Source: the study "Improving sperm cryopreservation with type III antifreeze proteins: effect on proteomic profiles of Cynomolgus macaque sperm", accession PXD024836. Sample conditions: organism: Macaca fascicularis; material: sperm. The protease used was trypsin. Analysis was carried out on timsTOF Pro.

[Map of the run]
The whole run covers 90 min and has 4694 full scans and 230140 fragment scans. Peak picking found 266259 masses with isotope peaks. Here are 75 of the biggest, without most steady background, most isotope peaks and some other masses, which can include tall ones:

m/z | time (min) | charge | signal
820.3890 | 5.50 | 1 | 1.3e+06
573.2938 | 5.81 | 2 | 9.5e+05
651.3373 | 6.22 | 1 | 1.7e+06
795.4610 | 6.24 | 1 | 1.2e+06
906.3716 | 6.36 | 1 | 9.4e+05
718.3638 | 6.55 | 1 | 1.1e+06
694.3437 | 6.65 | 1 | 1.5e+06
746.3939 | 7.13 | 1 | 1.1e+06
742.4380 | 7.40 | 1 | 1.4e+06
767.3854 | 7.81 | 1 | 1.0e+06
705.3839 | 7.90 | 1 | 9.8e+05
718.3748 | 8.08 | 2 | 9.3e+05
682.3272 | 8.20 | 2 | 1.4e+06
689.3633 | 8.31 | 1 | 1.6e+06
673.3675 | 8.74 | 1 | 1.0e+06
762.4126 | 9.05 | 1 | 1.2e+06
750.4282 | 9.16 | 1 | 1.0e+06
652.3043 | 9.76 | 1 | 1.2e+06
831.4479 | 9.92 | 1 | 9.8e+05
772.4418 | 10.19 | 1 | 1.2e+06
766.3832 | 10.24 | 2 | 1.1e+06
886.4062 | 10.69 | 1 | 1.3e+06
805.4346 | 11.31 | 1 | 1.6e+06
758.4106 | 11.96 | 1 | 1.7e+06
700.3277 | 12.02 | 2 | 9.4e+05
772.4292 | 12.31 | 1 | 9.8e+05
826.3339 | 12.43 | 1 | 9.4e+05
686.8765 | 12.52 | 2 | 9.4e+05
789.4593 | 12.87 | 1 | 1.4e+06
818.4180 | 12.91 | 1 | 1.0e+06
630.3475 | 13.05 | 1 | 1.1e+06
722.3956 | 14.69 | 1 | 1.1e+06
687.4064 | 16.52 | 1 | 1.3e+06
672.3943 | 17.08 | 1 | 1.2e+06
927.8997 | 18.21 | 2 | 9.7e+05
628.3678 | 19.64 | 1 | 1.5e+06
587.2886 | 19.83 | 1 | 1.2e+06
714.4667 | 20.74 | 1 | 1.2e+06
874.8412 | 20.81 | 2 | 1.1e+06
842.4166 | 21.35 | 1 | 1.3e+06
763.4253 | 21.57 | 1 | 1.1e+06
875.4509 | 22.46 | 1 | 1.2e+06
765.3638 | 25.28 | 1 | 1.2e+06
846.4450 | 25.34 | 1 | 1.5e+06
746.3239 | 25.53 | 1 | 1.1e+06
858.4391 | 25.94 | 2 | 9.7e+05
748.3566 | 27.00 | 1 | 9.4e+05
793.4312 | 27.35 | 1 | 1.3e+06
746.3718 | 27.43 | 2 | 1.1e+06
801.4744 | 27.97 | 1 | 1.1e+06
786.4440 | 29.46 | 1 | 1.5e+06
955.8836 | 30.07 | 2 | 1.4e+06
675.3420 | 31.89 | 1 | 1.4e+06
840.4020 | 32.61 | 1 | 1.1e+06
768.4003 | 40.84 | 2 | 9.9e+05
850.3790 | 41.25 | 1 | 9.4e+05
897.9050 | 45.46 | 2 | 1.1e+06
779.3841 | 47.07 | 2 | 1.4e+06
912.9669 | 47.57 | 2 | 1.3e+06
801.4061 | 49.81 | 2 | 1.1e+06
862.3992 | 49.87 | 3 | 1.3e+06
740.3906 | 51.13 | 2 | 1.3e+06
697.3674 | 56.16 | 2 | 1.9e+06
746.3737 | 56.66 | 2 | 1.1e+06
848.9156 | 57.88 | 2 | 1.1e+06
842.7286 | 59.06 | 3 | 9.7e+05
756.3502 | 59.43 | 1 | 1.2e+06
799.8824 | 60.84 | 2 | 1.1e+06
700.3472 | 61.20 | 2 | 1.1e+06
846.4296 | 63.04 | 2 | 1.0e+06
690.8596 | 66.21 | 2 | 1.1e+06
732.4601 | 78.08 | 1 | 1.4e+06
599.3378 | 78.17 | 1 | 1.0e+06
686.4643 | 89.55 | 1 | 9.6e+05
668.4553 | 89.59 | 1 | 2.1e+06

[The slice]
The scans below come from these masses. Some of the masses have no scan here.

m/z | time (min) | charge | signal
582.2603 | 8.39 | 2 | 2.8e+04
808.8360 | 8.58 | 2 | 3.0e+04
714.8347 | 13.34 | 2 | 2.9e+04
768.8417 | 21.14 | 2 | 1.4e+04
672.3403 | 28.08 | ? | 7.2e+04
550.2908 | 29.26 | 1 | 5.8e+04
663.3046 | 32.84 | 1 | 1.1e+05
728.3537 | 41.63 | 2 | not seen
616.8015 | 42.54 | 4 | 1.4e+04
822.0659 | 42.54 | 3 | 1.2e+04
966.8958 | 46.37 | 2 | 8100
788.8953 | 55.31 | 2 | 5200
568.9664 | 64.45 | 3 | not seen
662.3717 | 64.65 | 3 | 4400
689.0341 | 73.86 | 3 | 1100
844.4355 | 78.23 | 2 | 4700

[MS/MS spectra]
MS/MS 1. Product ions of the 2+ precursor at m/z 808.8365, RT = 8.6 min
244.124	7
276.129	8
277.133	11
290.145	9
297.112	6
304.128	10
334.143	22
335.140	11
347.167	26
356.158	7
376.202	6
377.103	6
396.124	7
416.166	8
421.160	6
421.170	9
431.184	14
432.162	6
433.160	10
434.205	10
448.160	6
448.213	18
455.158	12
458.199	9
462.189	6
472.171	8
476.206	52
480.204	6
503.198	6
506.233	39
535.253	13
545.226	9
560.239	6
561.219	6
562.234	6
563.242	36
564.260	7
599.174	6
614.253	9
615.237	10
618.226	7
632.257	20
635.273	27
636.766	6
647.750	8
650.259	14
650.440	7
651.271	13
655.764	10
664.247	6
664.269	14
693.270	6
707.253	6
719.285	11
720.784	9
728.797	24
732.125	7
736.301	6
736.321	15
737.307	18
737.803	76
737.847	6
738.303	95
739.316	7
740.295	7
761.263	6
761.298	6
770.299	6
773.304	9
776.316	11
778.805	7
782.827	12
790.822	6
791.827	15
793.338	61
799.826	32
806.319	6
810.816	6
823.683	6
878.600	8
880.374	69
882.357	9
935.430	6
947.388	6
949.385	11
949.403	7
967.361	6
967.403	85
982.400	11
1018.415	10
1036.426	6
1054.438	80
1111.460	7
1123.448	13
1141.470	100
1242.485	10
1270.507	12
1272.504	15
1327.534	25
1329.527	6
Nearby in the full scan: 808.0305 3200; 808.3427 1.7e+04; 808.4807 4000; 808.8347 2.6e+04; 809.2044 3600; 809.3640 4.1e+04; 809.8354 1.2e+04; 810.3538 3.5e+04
Fragment matches:
506.233,y4
635.273,y5 +E
736.321,y6 +T
793.338,y7 +G
880.374,y8 +S
967.403,y9 +S
1054.438,y10 +S
1141.470,y11 +S
1270.507,y12 +E
1327.534,y13 +G
664.269,y13(2+)
737.803,y14(2+) +F
290.145,b3 +AAF
347.167,b4 +G
476.206,b5 +E
563.242,b6 +S
737.307,b8 +SS
982.400,b11 +SGT
1242.485,b13 +EM
244.124,y2-17
776.316,y7-17
949.403,y9-18
1036.426,y10-18
1123.448,y11-18
562.234,y11-18(2+)
655.764,y13-17(2+)
728.797,y14-18(2+)
458.199,b5-18
545.226,b6-18
632.257,b7-18
719.285,b8-18
806.319,b9-18
448.213,a5
799.826,precursor-18(2+)
276.129,AFG internal
421.170,FGES internal
738.303,y14(2+)+i
Ranking: {"AAFGESSSSGTEMNNK": "99%"}

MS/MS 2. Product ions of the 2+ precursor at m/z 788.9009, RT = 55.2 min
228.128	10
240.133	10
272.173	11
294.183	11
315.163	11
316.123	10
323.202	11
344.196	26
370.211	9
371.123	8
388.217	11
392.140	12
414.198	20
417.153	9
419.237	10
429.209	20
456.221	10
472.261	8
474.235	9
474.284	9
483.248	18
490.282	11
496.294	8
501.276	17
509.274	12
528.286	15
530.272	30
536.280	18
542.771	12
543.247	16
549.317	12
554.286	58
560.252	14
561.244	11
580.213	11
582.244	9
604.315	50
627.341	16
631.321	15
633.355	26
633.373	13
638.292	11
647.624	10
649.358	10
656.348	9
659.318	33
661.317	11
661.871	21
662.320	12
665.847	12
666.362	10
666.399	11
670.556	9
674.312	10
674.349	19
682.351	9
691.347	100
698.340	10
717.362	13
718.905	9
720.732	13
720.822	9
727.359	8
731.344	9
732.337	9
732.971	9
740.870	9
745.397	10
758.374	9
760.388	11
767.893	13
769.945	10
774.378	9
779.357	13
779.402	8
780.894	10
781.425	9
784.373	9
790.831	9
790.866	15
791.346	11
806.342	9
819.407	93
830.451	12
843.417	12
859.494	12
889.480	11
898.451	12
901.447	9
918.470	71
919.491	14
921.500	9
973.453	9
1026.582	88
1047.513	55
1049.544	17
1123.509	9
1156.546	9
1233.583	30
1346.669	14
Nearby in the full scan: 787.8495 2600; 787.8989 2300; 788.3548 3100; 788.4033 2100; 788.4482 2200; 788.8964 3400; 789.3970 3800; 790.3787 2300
Fragment matches:
419.237,y3 +MLR
604.315,y5 +GQ
691.347,y6 +S
819.407,y7 +Q
918.470,y8 +V
1047.513,y9 +E
1233.583,y10 +W
1346.669,y11 +L
344.196,b3 +VML
530.272,b4 +W
659.318,b5 +E
758.374,b6 +V
901.447,y8-17
631.321,a5
315.163,VQS internal
429.209,LWE internal
543.247,WEVQ internal
Ranking: {"VMLWEVQSGQMLR": "90%"}

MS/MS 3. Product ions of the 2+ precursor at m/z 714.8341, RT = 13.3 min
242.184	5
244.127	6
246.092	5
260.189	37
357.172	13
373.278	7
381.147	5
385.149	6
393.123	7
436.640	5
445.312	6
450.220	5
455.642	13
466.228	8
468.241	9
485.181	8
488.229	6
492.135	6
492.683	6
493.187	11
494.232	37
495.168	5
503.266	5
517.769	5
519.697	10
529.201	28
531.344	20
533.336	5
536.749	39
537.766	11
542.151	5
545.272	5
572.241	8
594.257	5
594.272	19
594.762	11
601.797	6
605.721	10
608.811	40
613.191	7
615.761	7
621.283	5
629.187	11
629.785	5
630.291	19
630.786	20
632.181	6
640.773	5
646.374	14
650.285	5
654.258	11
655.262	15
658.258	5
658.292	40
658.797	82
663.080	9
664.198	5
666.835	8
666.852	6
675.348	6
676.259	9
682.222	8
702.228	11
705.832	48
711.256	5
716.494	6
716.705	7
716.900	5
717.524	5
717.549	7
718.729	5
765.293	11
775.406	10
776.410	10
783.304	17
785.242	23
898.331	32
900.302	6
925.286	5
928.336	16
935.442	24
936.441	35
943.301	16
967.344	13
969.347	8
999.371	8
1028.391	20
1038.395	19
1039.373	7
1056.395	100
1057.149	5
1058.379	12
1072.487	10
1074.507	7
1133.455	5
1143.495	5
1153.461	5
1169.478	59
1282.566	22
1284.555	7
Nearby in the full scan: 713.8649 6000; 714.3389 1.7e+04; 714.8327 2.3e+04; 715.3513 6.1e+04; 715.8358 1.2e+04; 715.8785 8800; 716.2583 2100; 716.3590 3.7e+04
Fragment matches:
373.278,y3 +ILK
531.344,y5 +SA
646.374,y6 +D
775.406,y7 +E
935.442,y8 +C[+57.0215]
1072.487,y9 +H
536.749,y9(2+)
594.272,y10(2+) +D
629.785,y11(2+) +A
658.292,y12(2+) +G
357.172,b4
494.232,b5 +H
654.258,b6 +C[+57.0215]
783.304,b7 +E
898.331,b8 +D
493.187,b9(2+) +S
1056.395,b10 +A
1169.478,b11 +I
1282.566,b12 +L
242.184,y2-18
621.283,y11-17(2+)
765.293,b7-18
967.344,b9-18
1038.395,b10-18
519.697,b10-18(2+)
705.832,precursor-18(2+)
381.147,GADH internal
492.135,C[+57.0215]EDS internal
Ranking: {"LGADHC[+57.0215]EDSAILK": "99%"}

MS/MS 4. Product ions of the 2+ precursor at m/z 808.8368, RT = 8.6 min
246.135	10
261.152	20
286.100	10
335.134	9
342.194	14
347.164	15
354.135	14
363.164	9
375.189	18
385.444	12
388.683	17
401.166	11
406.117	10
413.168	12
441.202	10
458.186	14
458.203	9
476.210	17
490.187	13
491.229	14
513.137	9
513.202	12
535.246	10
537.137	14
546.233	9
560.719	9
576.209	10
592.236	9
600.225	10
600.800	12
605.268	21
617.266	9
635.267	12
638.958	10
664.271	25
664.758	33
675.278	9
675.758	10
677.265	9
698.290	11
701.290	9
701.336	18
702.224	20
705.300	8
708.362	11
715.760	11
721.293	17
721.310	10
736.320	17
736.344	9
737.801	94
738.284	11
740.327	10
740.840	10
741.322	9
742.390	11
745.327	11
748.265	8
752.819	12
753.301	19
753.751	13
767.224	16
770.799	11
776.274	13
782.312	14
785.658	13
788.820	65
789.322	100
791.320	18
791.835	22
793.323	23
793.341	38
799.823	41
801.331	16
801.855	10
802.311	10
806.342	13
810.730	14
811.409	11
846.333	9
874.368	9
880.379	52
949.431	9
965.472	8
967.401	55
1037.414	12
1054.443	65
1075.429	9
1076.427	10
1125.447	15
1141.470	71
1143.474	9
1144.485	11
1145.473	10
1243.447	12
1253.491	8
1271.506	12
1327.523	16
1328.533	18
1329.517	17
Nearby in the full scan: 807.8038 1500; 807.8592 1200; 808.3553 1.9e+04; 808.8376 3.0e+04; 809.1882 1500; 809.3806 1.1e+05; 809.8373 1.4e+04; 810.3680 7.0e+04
The same precursor as scan 1 and at about the same time. The peaks in common include scan 1's y7, y8, y9, y10, y11, y13, y13(2+) and y14(2+).
Fragment matches:
261.152,y2 +NK
375.189,y3 +N
635.267,y5 +EM
736.320,y6 +T
793.341,y7 +G
880.379,y8 +S
967.401,y9 +S
1054.443,y10 +S
1141.470,y11 +S
1327.523,y13 +GE
664.271,y13(2+)
737.801,y14(2+) +F
347.164,b4
476.210,b5 +E
617.266,y5-18
1037.414,y10-17
1253.491,y12-17
458.203,b5-18
799.823,precursor-18(2+)
1328.533,y13+i
Ranking: {"AAFGESSSSGTEMNNK": "99%"}

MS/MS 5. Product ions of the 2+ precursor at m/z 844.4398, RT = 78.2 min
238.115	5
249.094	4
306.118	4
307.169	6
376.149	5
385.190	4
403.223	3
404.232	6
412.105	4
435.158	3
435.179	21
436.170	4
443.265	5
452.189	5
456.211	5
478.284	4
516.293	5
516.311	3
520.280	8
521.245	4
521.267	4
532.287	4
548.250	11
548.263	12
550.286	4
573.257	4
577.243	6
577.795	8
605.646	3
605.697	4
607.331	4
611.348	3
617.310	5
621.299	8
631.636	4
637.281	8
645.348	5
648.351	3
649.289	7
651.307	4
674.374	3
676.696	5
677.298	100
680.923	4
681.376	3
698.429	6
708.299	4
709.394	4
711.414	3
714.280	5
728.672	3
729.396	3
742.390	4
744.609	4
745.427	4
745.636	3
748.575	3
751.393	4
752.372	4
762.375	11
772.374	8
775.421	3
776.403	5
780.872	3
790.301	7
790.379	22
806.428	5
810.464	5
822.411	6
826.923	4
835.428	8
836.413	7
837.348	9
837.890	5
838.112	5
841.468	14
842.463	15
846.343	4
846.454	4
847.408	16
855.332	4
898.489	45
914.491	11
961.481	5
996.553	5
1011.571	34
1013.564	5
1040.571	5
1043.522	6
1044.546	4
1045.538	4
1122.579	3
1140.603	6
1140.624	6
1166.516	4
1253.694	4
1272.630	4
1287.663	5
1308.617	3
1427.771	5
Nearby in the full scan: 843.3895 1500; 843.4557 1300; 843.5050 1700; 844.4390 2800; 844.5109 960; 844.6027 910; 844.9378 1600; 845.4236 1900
Fragment matches:
403.223,y3 +VER
516.311,y4 +L
841.468,y7 +PLD
898.489,y8 +G
1011.571,y9 +I
1140.624,y10 +E
1253.694,y11 +L
249.094,b2 +[-17.0265]-QH
435.179,b3 +W
548.263,b4 +L
677.298,b5 +E
790.379,b6 +I
847.408,b7 +G
772.374,b6-18
520.280,b9-18(2+)
577.795,b10-18(2+)
835.428,precursor-18(2+)
Ranking: {"[-17.0265]-QHWLEIGPLDLVER": "99%"}

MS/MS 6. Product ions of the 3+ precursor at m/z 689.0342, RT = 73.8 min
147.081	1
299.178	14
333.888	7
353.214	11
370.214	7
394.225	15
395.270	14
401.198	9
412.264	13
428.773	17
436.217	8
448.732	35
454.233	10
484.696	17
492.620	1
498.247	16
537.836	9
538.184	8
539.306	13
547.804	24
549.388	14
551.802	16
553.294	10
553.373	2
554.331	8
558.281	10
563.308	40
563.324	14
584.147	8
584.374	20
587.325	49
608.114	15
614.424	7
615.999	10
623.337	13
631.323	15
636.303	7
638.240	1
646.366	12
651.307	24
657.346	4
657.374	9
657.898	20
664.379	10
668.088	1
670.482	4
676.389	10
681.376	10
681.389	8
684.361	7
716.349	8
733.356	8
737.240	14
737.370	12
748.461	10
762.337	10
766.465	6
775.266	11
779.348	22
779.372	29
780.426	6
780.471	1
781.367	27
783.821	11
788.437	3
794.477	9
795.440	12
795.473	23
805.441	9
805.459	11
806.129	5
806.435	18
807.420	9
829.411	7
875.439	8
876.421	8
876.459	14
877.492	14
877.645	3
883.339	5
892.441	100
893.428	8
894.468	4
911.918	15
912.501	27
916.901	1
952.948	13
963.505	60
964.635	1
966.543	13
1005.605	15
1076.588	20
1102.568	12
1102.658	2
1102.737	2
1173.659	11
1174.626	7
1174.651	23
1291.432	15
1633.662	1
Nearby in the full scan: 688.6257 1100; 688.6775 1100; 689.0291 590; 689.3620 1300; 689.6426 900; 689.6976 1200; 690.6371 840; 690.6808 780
Fragment matches:
563.324,y5
676.389,y6 +L
805.441,y7 +E
963.505,y9 +SA
1076.588,y10 +I
1173.659,y11 +P
587.325,y11(2+)
651.307,b5
779.372,b6 +Q
892.441,b7 +I
1102.568,b9 +PI
551.802,b9(2+)
394.225,y7-18(2+)
681.389,b6-98
762.337,b6-17
794.477,b7-98
875.439,b7-17
646.366,b12-98(2+)
401.198,ISAE internal
538.184,S[+79.9663]EIQ internal
Ranking: {"KLS[+79.9663]EIQIPISAELPAFTK": "85%", "none of these": "15%"}

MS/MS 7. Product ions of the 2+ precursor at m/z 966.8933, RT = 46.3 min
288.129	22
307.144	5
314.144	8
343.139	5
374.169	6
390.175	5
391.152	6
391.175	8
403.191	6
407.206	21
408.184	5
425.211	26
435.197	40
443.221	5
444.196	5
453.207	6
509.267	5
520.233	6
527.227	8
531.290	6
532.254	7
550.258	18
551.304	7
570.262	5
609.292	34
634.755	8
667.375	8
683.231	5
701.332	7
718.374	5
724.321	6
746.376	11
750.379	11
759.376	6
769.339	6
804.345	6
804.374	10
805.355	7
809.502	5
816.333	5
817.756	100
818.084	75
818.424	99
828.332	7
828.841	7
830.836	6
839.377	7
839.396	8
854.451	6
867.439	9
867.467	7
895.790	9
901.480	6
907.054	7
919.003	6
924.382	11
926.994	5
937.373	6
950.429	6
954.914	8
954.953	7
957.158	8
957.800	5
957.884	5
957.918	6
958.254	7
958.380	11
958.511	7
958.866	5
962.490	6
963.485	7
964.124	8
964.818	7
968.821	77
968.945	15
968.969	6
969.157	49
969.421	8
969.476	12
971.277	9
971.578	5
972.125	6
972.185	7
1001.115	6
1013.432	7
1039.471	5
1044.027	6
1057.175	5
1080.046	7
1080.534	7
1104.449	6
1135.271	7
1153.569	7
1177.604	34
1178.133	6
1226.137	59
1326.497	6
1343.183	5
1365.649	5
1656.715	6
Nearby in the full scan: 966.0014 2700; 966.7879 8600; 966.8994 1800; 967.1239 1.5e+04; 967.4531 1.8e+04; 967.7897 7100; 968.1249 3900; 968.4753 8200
Fragment matches:
609.292,y5
724.321,y6 +D
969.421,y8 +NM
828.332,y13(2+)
520.233,b4
804.374,b6 +FH
374.169,b3-17
957.884,precursor-18(2+)
958.380,precursor-17(2+)
Ranking: {"NYIEFHC[+57.0215]NMDGYVDR": "50%", "none of these": "50%"}

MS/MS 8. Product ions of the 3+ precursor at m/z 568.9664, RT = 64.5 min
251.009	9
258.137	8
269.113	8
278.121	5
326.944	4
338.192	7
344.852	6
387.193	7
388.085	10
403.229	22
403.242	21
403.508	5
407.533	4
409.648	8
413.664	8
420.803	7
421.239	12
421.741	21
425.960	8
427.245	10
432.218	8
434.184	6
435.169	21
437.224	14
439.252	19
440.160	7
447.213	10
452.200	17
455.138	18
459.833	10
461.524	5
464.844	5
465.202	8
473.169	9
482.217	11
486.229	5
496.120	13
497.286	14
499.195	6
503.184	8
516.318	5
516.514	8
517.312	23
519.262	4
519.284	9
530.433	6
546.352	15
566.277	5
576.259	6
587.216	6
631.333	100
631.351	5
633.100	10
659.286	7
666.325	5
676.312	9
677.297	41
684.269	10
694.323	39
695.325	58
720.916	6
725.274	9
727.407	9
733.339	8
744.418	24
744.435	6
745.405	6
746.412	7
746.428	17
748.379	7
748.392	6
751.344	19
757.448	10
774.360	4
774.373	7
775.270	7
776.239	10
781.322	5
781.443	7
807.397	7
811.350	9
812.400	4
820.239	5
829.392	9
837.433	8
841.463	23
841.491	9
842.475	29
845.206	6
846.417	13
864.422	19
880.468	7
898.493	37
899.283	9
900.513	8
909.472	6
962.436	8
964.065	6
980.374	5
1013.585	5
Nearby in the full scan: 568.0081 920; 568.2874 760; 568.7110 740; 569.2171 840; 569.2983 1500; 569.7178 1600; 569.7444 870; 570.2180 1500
Relative to scan 5, the neutral mass is about 17.01 Da heavier. Shared peaks include that scan's y3, y4, y7 and y8. Moved by the same mass: scan 5's b3 to 452.200, b5 to 694.323, b6 to 807.397, b7 to 864.422.
Fragment matches:
403.229,y3 +VER
516.318,y4 +L
631.333,y5 +D
744.418,y6 +L
841.463,y7 +P
421.239,y7(2+)
898.493,y8 +G
452.200,b3 +QHW
694.323,b5 +LE
807.397,b6 +I
864.422,b7 +G
880.468,y8-18
497.286,y9-18(2+)
434.184,b3-18
435.169,b3-17
676.312,b5-18
677.297,b5-17
846.417,b7-18
437.224,HWL internal
439.252,PLDL internal
Ranking: {"QHWLEIGPLDLVER": "99%"}

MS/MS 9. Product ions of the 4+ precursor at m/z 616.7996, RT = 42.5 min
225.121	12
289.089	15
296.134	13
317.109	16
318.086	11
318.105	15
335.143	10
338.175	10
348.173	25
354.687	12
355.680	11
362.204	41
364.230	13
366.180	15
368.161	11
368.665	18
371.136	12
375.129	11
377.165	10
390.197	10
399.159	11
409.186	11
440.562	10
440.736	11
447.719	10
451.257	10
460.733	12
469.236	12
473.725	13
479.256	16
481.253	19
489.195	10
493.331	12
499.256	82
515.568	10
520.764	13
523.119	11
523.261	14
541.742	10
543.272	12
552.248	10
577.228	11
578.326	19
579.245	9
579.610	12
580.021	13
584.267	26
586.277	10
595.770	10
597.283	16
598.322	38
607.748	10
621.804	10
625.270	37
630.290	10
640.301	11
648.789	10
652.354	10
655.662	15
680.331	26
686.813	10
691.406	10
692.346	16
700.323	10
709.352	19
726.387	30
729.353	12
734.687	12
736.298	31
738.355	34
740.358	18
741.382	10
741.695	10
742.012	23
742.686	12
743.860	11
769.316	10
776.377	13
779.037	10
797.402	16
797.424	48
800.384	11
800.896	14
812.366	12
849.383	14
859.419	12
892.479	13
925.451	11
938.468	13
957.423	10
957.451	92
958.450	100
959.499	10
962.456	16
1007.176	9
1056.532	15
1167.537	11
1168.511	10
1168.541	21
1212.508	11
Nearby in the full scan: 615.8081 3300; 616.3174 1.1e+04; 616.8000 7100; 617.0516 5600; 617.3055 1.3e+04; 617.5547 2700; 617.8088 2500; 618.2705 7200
Fragment matches:
362.204,y3 +SQK
499.256,y4 +H
598.322,y5 +V
726.387,y6 +Q
797.424,y7 +A
957.451,y8 +C[+57.0215]
1056.532,y9 +V
586.277,y10(2+) +D
686.813,y12(2+) +SN
741.695,y19(3+)
729.353,b6
481.253,y4-18
709.352,y6-17
354.687,y6-18(2+)
859.419,y15-18(2+)
1167.537,y20-17(2+)
225.121,b2-17
849.383,b7-17
925.451,b16-17(2+)
317.109,SND internal
364.230,LHI internal
375.129,C[+57.0215]VD internal
479.256,DLHI internal
958.450,y8+i
Ranking: {"LQC[+57.0215]VDLHIISNDVC[+57.0215]AQVHSQK": "99%"}

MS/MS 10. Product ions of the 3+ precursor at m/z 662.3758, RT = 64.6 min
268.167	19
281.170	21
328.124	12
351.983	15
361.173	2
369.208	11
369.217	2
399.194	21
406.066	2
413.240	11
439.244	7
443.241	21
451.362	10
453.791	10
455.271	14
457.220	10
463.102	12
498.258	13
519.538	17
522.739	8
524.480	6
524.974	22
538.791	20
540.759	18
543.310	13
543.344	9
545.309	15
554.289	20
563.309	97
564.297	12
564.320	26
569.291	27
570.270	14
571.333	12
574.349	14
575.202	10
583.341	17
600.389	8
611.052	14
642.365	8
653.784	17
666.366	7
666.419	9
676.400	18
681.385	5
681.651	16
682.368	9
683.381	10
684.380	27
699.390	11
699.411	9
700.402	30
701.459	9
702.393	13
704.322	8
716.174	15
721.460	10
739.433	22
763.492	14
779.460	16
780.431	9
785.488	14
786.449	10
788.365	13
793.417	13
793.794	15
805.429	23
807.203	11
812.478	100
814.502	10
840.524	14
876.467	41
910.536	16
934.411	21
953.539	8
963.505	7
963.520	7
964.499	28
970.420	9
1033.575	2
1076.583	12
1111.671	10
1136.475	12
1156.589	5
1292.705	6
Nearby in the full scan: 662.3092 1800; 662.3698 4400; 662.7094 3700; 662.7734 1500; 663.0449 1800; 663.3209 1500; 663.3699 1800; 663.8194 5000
Against scan 6, this peptide measures about 79.98 Da lighter. Recurring here: that scan's y6, y7, y9 and y10. Moved by the same mass: that scan's b5 to 571.333, b6 to 699.411, b7 to 812.478.
Fragment matches:
563.309,y5
676.400,y6 +L
805.429,y7 +E
876.467,y8 +A
963.520,y9 +S
1076.583,y10 +I
538.791,y10(2+)
571.333,b5
699.411,b6 +Q
812.478,b7 +I
455.271,b8(2+) +P
545.309,y5-18
699.390,y13-17(2+)
681.385,b6-18
682.368,b6-17
1292.705,b12-17
543.344,a5
369.208,PISA internal
Ranking: {"KLSEIQIPISAELPAFTK": "90%"}

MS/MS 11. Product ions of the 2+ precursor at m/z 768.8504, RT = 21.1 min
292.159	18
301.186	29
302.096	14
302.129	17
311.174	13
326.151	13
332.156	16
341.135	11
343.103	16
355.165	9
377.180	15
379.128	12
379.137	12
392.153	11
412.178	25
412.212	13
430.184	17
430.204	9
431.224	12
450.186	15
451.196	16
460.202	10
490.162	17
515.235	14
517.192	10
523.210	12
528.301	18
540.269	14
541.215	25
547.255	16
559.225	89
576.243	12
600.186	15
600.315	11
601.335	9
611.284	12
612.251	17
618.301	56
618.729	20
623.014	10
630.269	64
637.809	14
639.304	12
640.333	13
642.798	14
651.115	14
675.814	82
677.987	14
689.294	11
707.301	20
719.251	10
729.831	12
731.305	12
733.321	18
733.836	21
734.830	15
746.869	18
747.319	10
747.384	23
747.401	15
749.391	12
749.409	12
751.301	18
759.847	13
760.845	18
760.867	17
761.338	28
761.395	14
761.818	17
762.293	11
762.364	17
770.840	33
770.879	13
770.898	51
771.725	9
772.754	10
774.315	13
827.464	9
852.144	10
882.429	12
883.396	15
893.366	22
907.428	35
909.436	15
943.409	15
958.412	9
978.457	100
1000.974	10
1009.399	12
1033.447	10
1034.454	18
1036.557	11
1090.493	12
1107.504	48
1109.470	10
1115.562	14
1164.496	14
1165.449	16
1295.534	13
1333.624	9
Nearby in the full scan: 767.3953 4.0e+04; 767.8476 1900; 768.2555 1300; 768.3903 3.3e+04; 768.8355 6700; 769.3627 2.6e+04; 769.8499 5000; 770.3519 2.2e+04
Fragment matches:
301.186,y3 +GPK
747.401,y7
907.428,y8 +C[+57.0215]
978.457,y9 +A
1107.504,y10 +E
618.301,y11(2+) +K
675.814,y12(2+) +D
733.321,y13(2+) +D
302.096,b3 +ADD
430.184,b4 +K
559.225,b5 +E
630.269,b6 +A
412.212,y4-18
1090.493,y10-17
1333.624,y12-17
412.178,b4-18
541.215,b5-18
612.251,b6-18
759.847,precursor-18(2+)
379.137,AC[+57.0215]F internal
Ranking: {"ADDKEAC[+57.0215]FAVEGPK": "99%"}

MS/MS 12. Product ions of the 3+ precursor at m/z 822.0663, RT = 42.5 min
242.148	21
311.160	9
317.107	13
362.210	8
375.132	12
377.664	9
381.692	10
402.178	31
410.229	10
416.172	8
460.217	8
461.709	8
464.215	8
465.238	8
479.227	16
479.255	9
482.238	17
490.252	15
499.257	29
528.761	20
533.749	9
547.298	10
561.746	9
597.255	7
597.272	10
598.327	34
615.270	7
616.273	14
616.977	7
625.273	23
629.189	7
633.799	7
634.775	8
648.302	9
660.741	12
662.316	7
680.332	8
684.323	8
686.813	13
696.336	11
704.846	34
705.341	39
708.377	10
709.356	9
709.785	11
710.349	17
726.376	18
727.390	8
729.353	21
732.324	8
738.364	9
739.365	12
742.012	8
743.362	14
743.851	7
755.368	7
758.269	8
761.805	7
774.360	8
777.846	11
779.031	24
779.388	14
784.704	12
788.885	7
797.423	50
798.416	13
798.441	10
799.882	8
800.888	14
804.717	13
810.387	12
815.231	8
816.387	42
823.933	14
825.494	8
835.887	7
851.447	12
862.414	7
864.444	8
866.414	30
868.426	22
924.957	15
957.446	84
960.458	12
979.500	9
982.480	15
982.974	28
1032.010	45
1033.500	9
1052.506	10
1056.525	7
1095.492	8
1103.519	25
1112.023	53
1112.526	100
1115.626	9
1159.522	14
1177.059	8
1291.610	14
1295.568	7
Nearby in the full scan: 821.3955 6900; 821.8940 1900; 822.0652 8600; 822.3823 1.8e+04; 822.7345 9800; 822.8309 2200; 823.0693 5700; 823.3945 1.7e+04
The same neutral mass as scan 9, at another charge and at about the same time. Shared peaks include scan 9's b6, y4, y5, y6, y7, y8, y9 and y12(2+).
Fragment matches:
499.257,y4
598.327,y5 +V
726.376,y6 +Q
797.423,y7 +A
957.446,y8 +C[+57.0215]
479.227,y8(2+)
1056.525,y9 +V
528.761,y9(2+)
686.813,y12(2+) +SND
743.362,y13(2+) +I
799.882,y14(2+) +I
868.426,y15(2+) +H
924.957,y16(2+) +L
982.480,y17(2+) +D
1032.010,y18(2+) +V
1112.023,y19(2+) +C[+57.0215]
242.148,b2 +LQ
402.178,b3 +C[+57.0215]
616.273,b5 +VD
729.353,b6 +L
866.414,b7 +H
979.500,b8 +I
490.252,b8(2+)
704.846,b12(2+)
482.238,y4-17
708.377,y6-18
709.356,y6-17
634.775,y11-17(2+)
1103.519,y19-17(2+)
696.336,b12-17(2+)
816.387,precursor-17(3+)
317.107,SND internal
375.132,C[+57.0215]VD internal
416.172,SNDV internal
479.255,DLHI internal
982.974,y17(2+)+i
1112.526,y19(2+)+i
Ranking: {"LQC[+57.0215]VDLHIISNDVC[+57.0215]AQVHSQK": "99%"}

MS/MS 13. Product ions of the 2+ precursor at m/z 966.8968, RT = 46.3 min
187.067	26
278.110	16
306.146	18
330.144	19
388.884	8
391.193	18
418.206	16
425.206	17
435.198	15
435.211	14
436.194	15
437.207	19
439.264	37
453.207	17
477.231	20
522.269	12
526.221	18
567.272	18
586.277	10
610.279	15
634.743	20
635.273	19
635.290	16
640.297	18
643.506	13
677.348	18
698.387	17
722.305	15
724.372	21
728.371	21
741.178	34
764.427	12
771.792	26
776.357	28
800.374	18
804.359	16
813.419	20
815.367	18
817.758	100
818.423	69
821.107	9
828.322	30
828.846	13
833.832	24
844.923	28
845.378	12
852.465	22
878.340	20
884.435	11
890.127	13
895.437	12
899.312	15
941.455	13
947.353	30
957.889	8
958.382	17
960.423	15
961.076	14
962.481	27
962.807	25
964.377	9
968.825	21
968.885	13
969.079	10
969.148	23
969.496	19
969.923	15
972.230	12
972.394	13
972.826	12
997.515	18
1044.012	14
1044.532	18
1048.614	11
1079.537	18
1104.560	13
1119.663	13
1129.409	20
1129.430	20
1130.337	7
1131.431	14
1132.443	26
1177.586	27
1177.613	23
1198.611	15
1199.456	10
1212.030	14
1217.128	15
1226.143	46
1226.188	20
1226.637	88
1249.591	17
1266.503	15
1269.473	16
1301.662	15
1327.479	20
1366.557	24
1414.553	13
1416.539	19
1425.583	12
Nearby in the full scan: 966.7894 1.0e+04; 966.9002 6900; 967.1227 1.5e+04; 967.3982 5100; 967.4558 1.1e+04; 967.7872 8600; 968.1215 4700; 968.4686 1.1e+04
Fragment matches:
1129.430,y9
278.110,b2 +NY
391.193,b3 +I
804.359,b6 +EFH
947.353,b7-17
957.889,precursor-18(2+)
958.382,precursor-17(2+)
Ranking: {"NYIEFHC[+57.0215]NMDGYVDR": "55%", "none of these": "45%"}

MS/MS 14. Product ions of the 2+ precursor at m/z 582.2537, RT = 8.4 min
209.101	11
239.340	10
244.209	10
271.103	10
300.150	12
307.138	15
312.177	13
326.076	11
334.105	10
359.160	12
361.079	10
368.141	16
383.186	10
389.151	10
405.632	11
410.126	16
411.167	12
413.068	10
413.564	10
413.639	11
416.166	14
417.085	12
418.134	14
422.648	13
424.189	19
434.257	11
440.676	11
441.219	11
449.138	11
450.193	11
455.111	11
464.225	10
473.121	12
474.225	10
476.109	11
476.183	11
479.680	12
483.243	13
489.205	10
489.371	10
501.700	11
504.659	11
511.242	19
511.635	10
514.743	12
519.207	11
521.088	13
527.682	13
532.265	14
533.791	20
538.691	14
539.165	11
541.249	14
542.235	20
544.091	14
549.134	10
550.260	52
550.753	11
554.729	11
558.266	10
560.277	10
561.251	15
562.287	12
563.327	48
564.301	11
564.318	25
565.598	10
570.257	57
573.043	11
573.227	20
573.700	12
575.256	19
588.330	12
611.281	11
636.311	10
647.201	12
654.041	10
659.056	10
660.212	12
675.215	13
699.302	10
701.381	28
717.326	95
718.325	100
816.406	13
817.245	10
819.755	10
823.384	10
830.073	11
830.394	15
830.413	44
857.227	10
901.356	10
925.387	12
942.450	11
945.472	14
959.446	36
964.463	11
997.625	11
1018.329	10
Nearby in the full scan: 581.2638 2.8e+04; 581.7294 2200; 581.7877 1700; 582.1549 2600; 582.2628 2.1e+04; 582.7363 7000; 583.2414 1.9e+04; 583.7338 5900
Fragment matches:
312.177,y2 +HR
441.219,y3 +E
570.257,y4 +E
717.326,y5 +F
830.413,y6 +I
959.446,y7 +E
334.105,b3 +M[+15.9949]GE
424.189,y3-17
550.260,precursor-64(2+)
Ranking: {"M[+15.9949]GEIFEEHR": "99%"}

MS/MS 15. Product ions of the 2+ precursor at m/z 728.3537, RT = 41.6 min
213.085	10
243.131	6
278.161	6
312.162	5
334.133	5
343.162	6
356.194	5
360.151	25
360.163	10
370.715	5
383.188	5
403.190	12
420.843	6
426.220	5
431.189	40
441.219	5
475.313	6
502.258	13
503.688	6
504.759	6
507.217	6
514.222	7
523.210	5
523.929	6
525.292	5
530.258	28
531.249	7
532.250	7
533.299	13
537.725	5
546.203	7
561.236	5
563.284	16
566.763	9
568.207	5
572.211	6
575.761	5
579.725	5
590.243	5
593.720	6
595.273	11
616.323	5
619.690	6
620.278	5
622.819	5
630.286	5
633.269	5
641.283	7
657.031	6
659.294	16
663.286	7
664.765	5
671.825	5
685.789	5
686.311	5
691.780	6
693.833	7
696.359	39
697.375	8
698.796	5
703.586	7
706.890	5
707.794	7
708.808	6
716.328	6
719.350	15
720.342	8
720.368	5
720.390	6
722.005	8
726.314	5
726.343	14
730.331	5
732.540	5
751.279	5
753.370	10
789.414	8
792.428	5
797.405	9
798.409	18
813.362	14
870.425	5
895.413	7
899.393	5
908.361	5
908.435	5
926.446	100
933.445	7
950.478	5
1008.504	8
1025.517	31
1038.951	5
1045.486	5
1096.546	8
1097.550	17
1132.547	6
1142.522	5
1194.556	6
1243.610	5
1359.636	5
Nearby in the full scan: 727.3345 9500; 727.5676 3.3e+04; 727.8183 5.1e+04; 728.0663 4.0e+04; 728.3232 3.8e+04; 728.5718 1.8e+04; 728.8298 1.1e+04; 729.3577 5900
Fragment matches:
533.299,y5
696.359,y6 +Y
797.405,y7 +T
926.446,y8 +E
1025.517,y9 +V
1096.546,y10 +A
1243.610,y11 +F
213.085,b2 +PD
360.151,b3 +F
431.189,b4 +A
530.258,b5 +V
659.294,b6 +E
1194.556,b11
908.435,y8-18
641.283,b6-18
403.190,a4
502.258,a5
719.350,precursor-18(2+)
334.133,DFA internal
Ranking: {"PDFAVETYSAISR": "99%"}

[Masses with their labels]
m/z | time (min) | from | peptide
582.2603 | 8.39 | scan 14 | M[+15.9949]GEIFEEHR
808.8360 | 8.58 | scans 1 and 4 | AAFGESSSSGTEMNNK
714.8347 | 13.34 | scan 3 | LGADHC[+57.0215]EDSAILK
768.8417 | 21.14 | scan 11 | ADDKEAC[+57.0215]FAVEGPK
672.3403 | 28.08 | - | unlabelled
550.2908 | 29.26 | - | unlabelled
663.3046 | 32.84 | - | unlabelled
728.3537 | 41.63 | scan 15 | PDFAVETYSAISR
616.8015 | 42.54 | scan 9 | LQC[+57.0215]VDLHIISNDVC[+57.0215]AQVHSQK
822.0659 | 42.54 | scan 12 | LQC[+57.0215]VDLHIISNDVC[+57.0215]AQVHSQK
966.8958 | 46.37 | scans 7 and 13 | NYIEFHC[+57.0215]NMDGYVDR (uncertain)
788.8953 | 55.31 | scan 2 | VMLWEVQSGQMLR
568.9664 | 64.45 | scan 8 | QHWLEIGPLDLVER
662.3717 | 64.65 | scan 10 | KLSEIQIPISAELPAFTK
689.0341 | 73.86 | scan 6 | KLS[+79.9663]EIQIPISAELPAFTK
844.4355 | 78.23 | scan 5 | [-17.0265]-QHWLEIGPLDLVER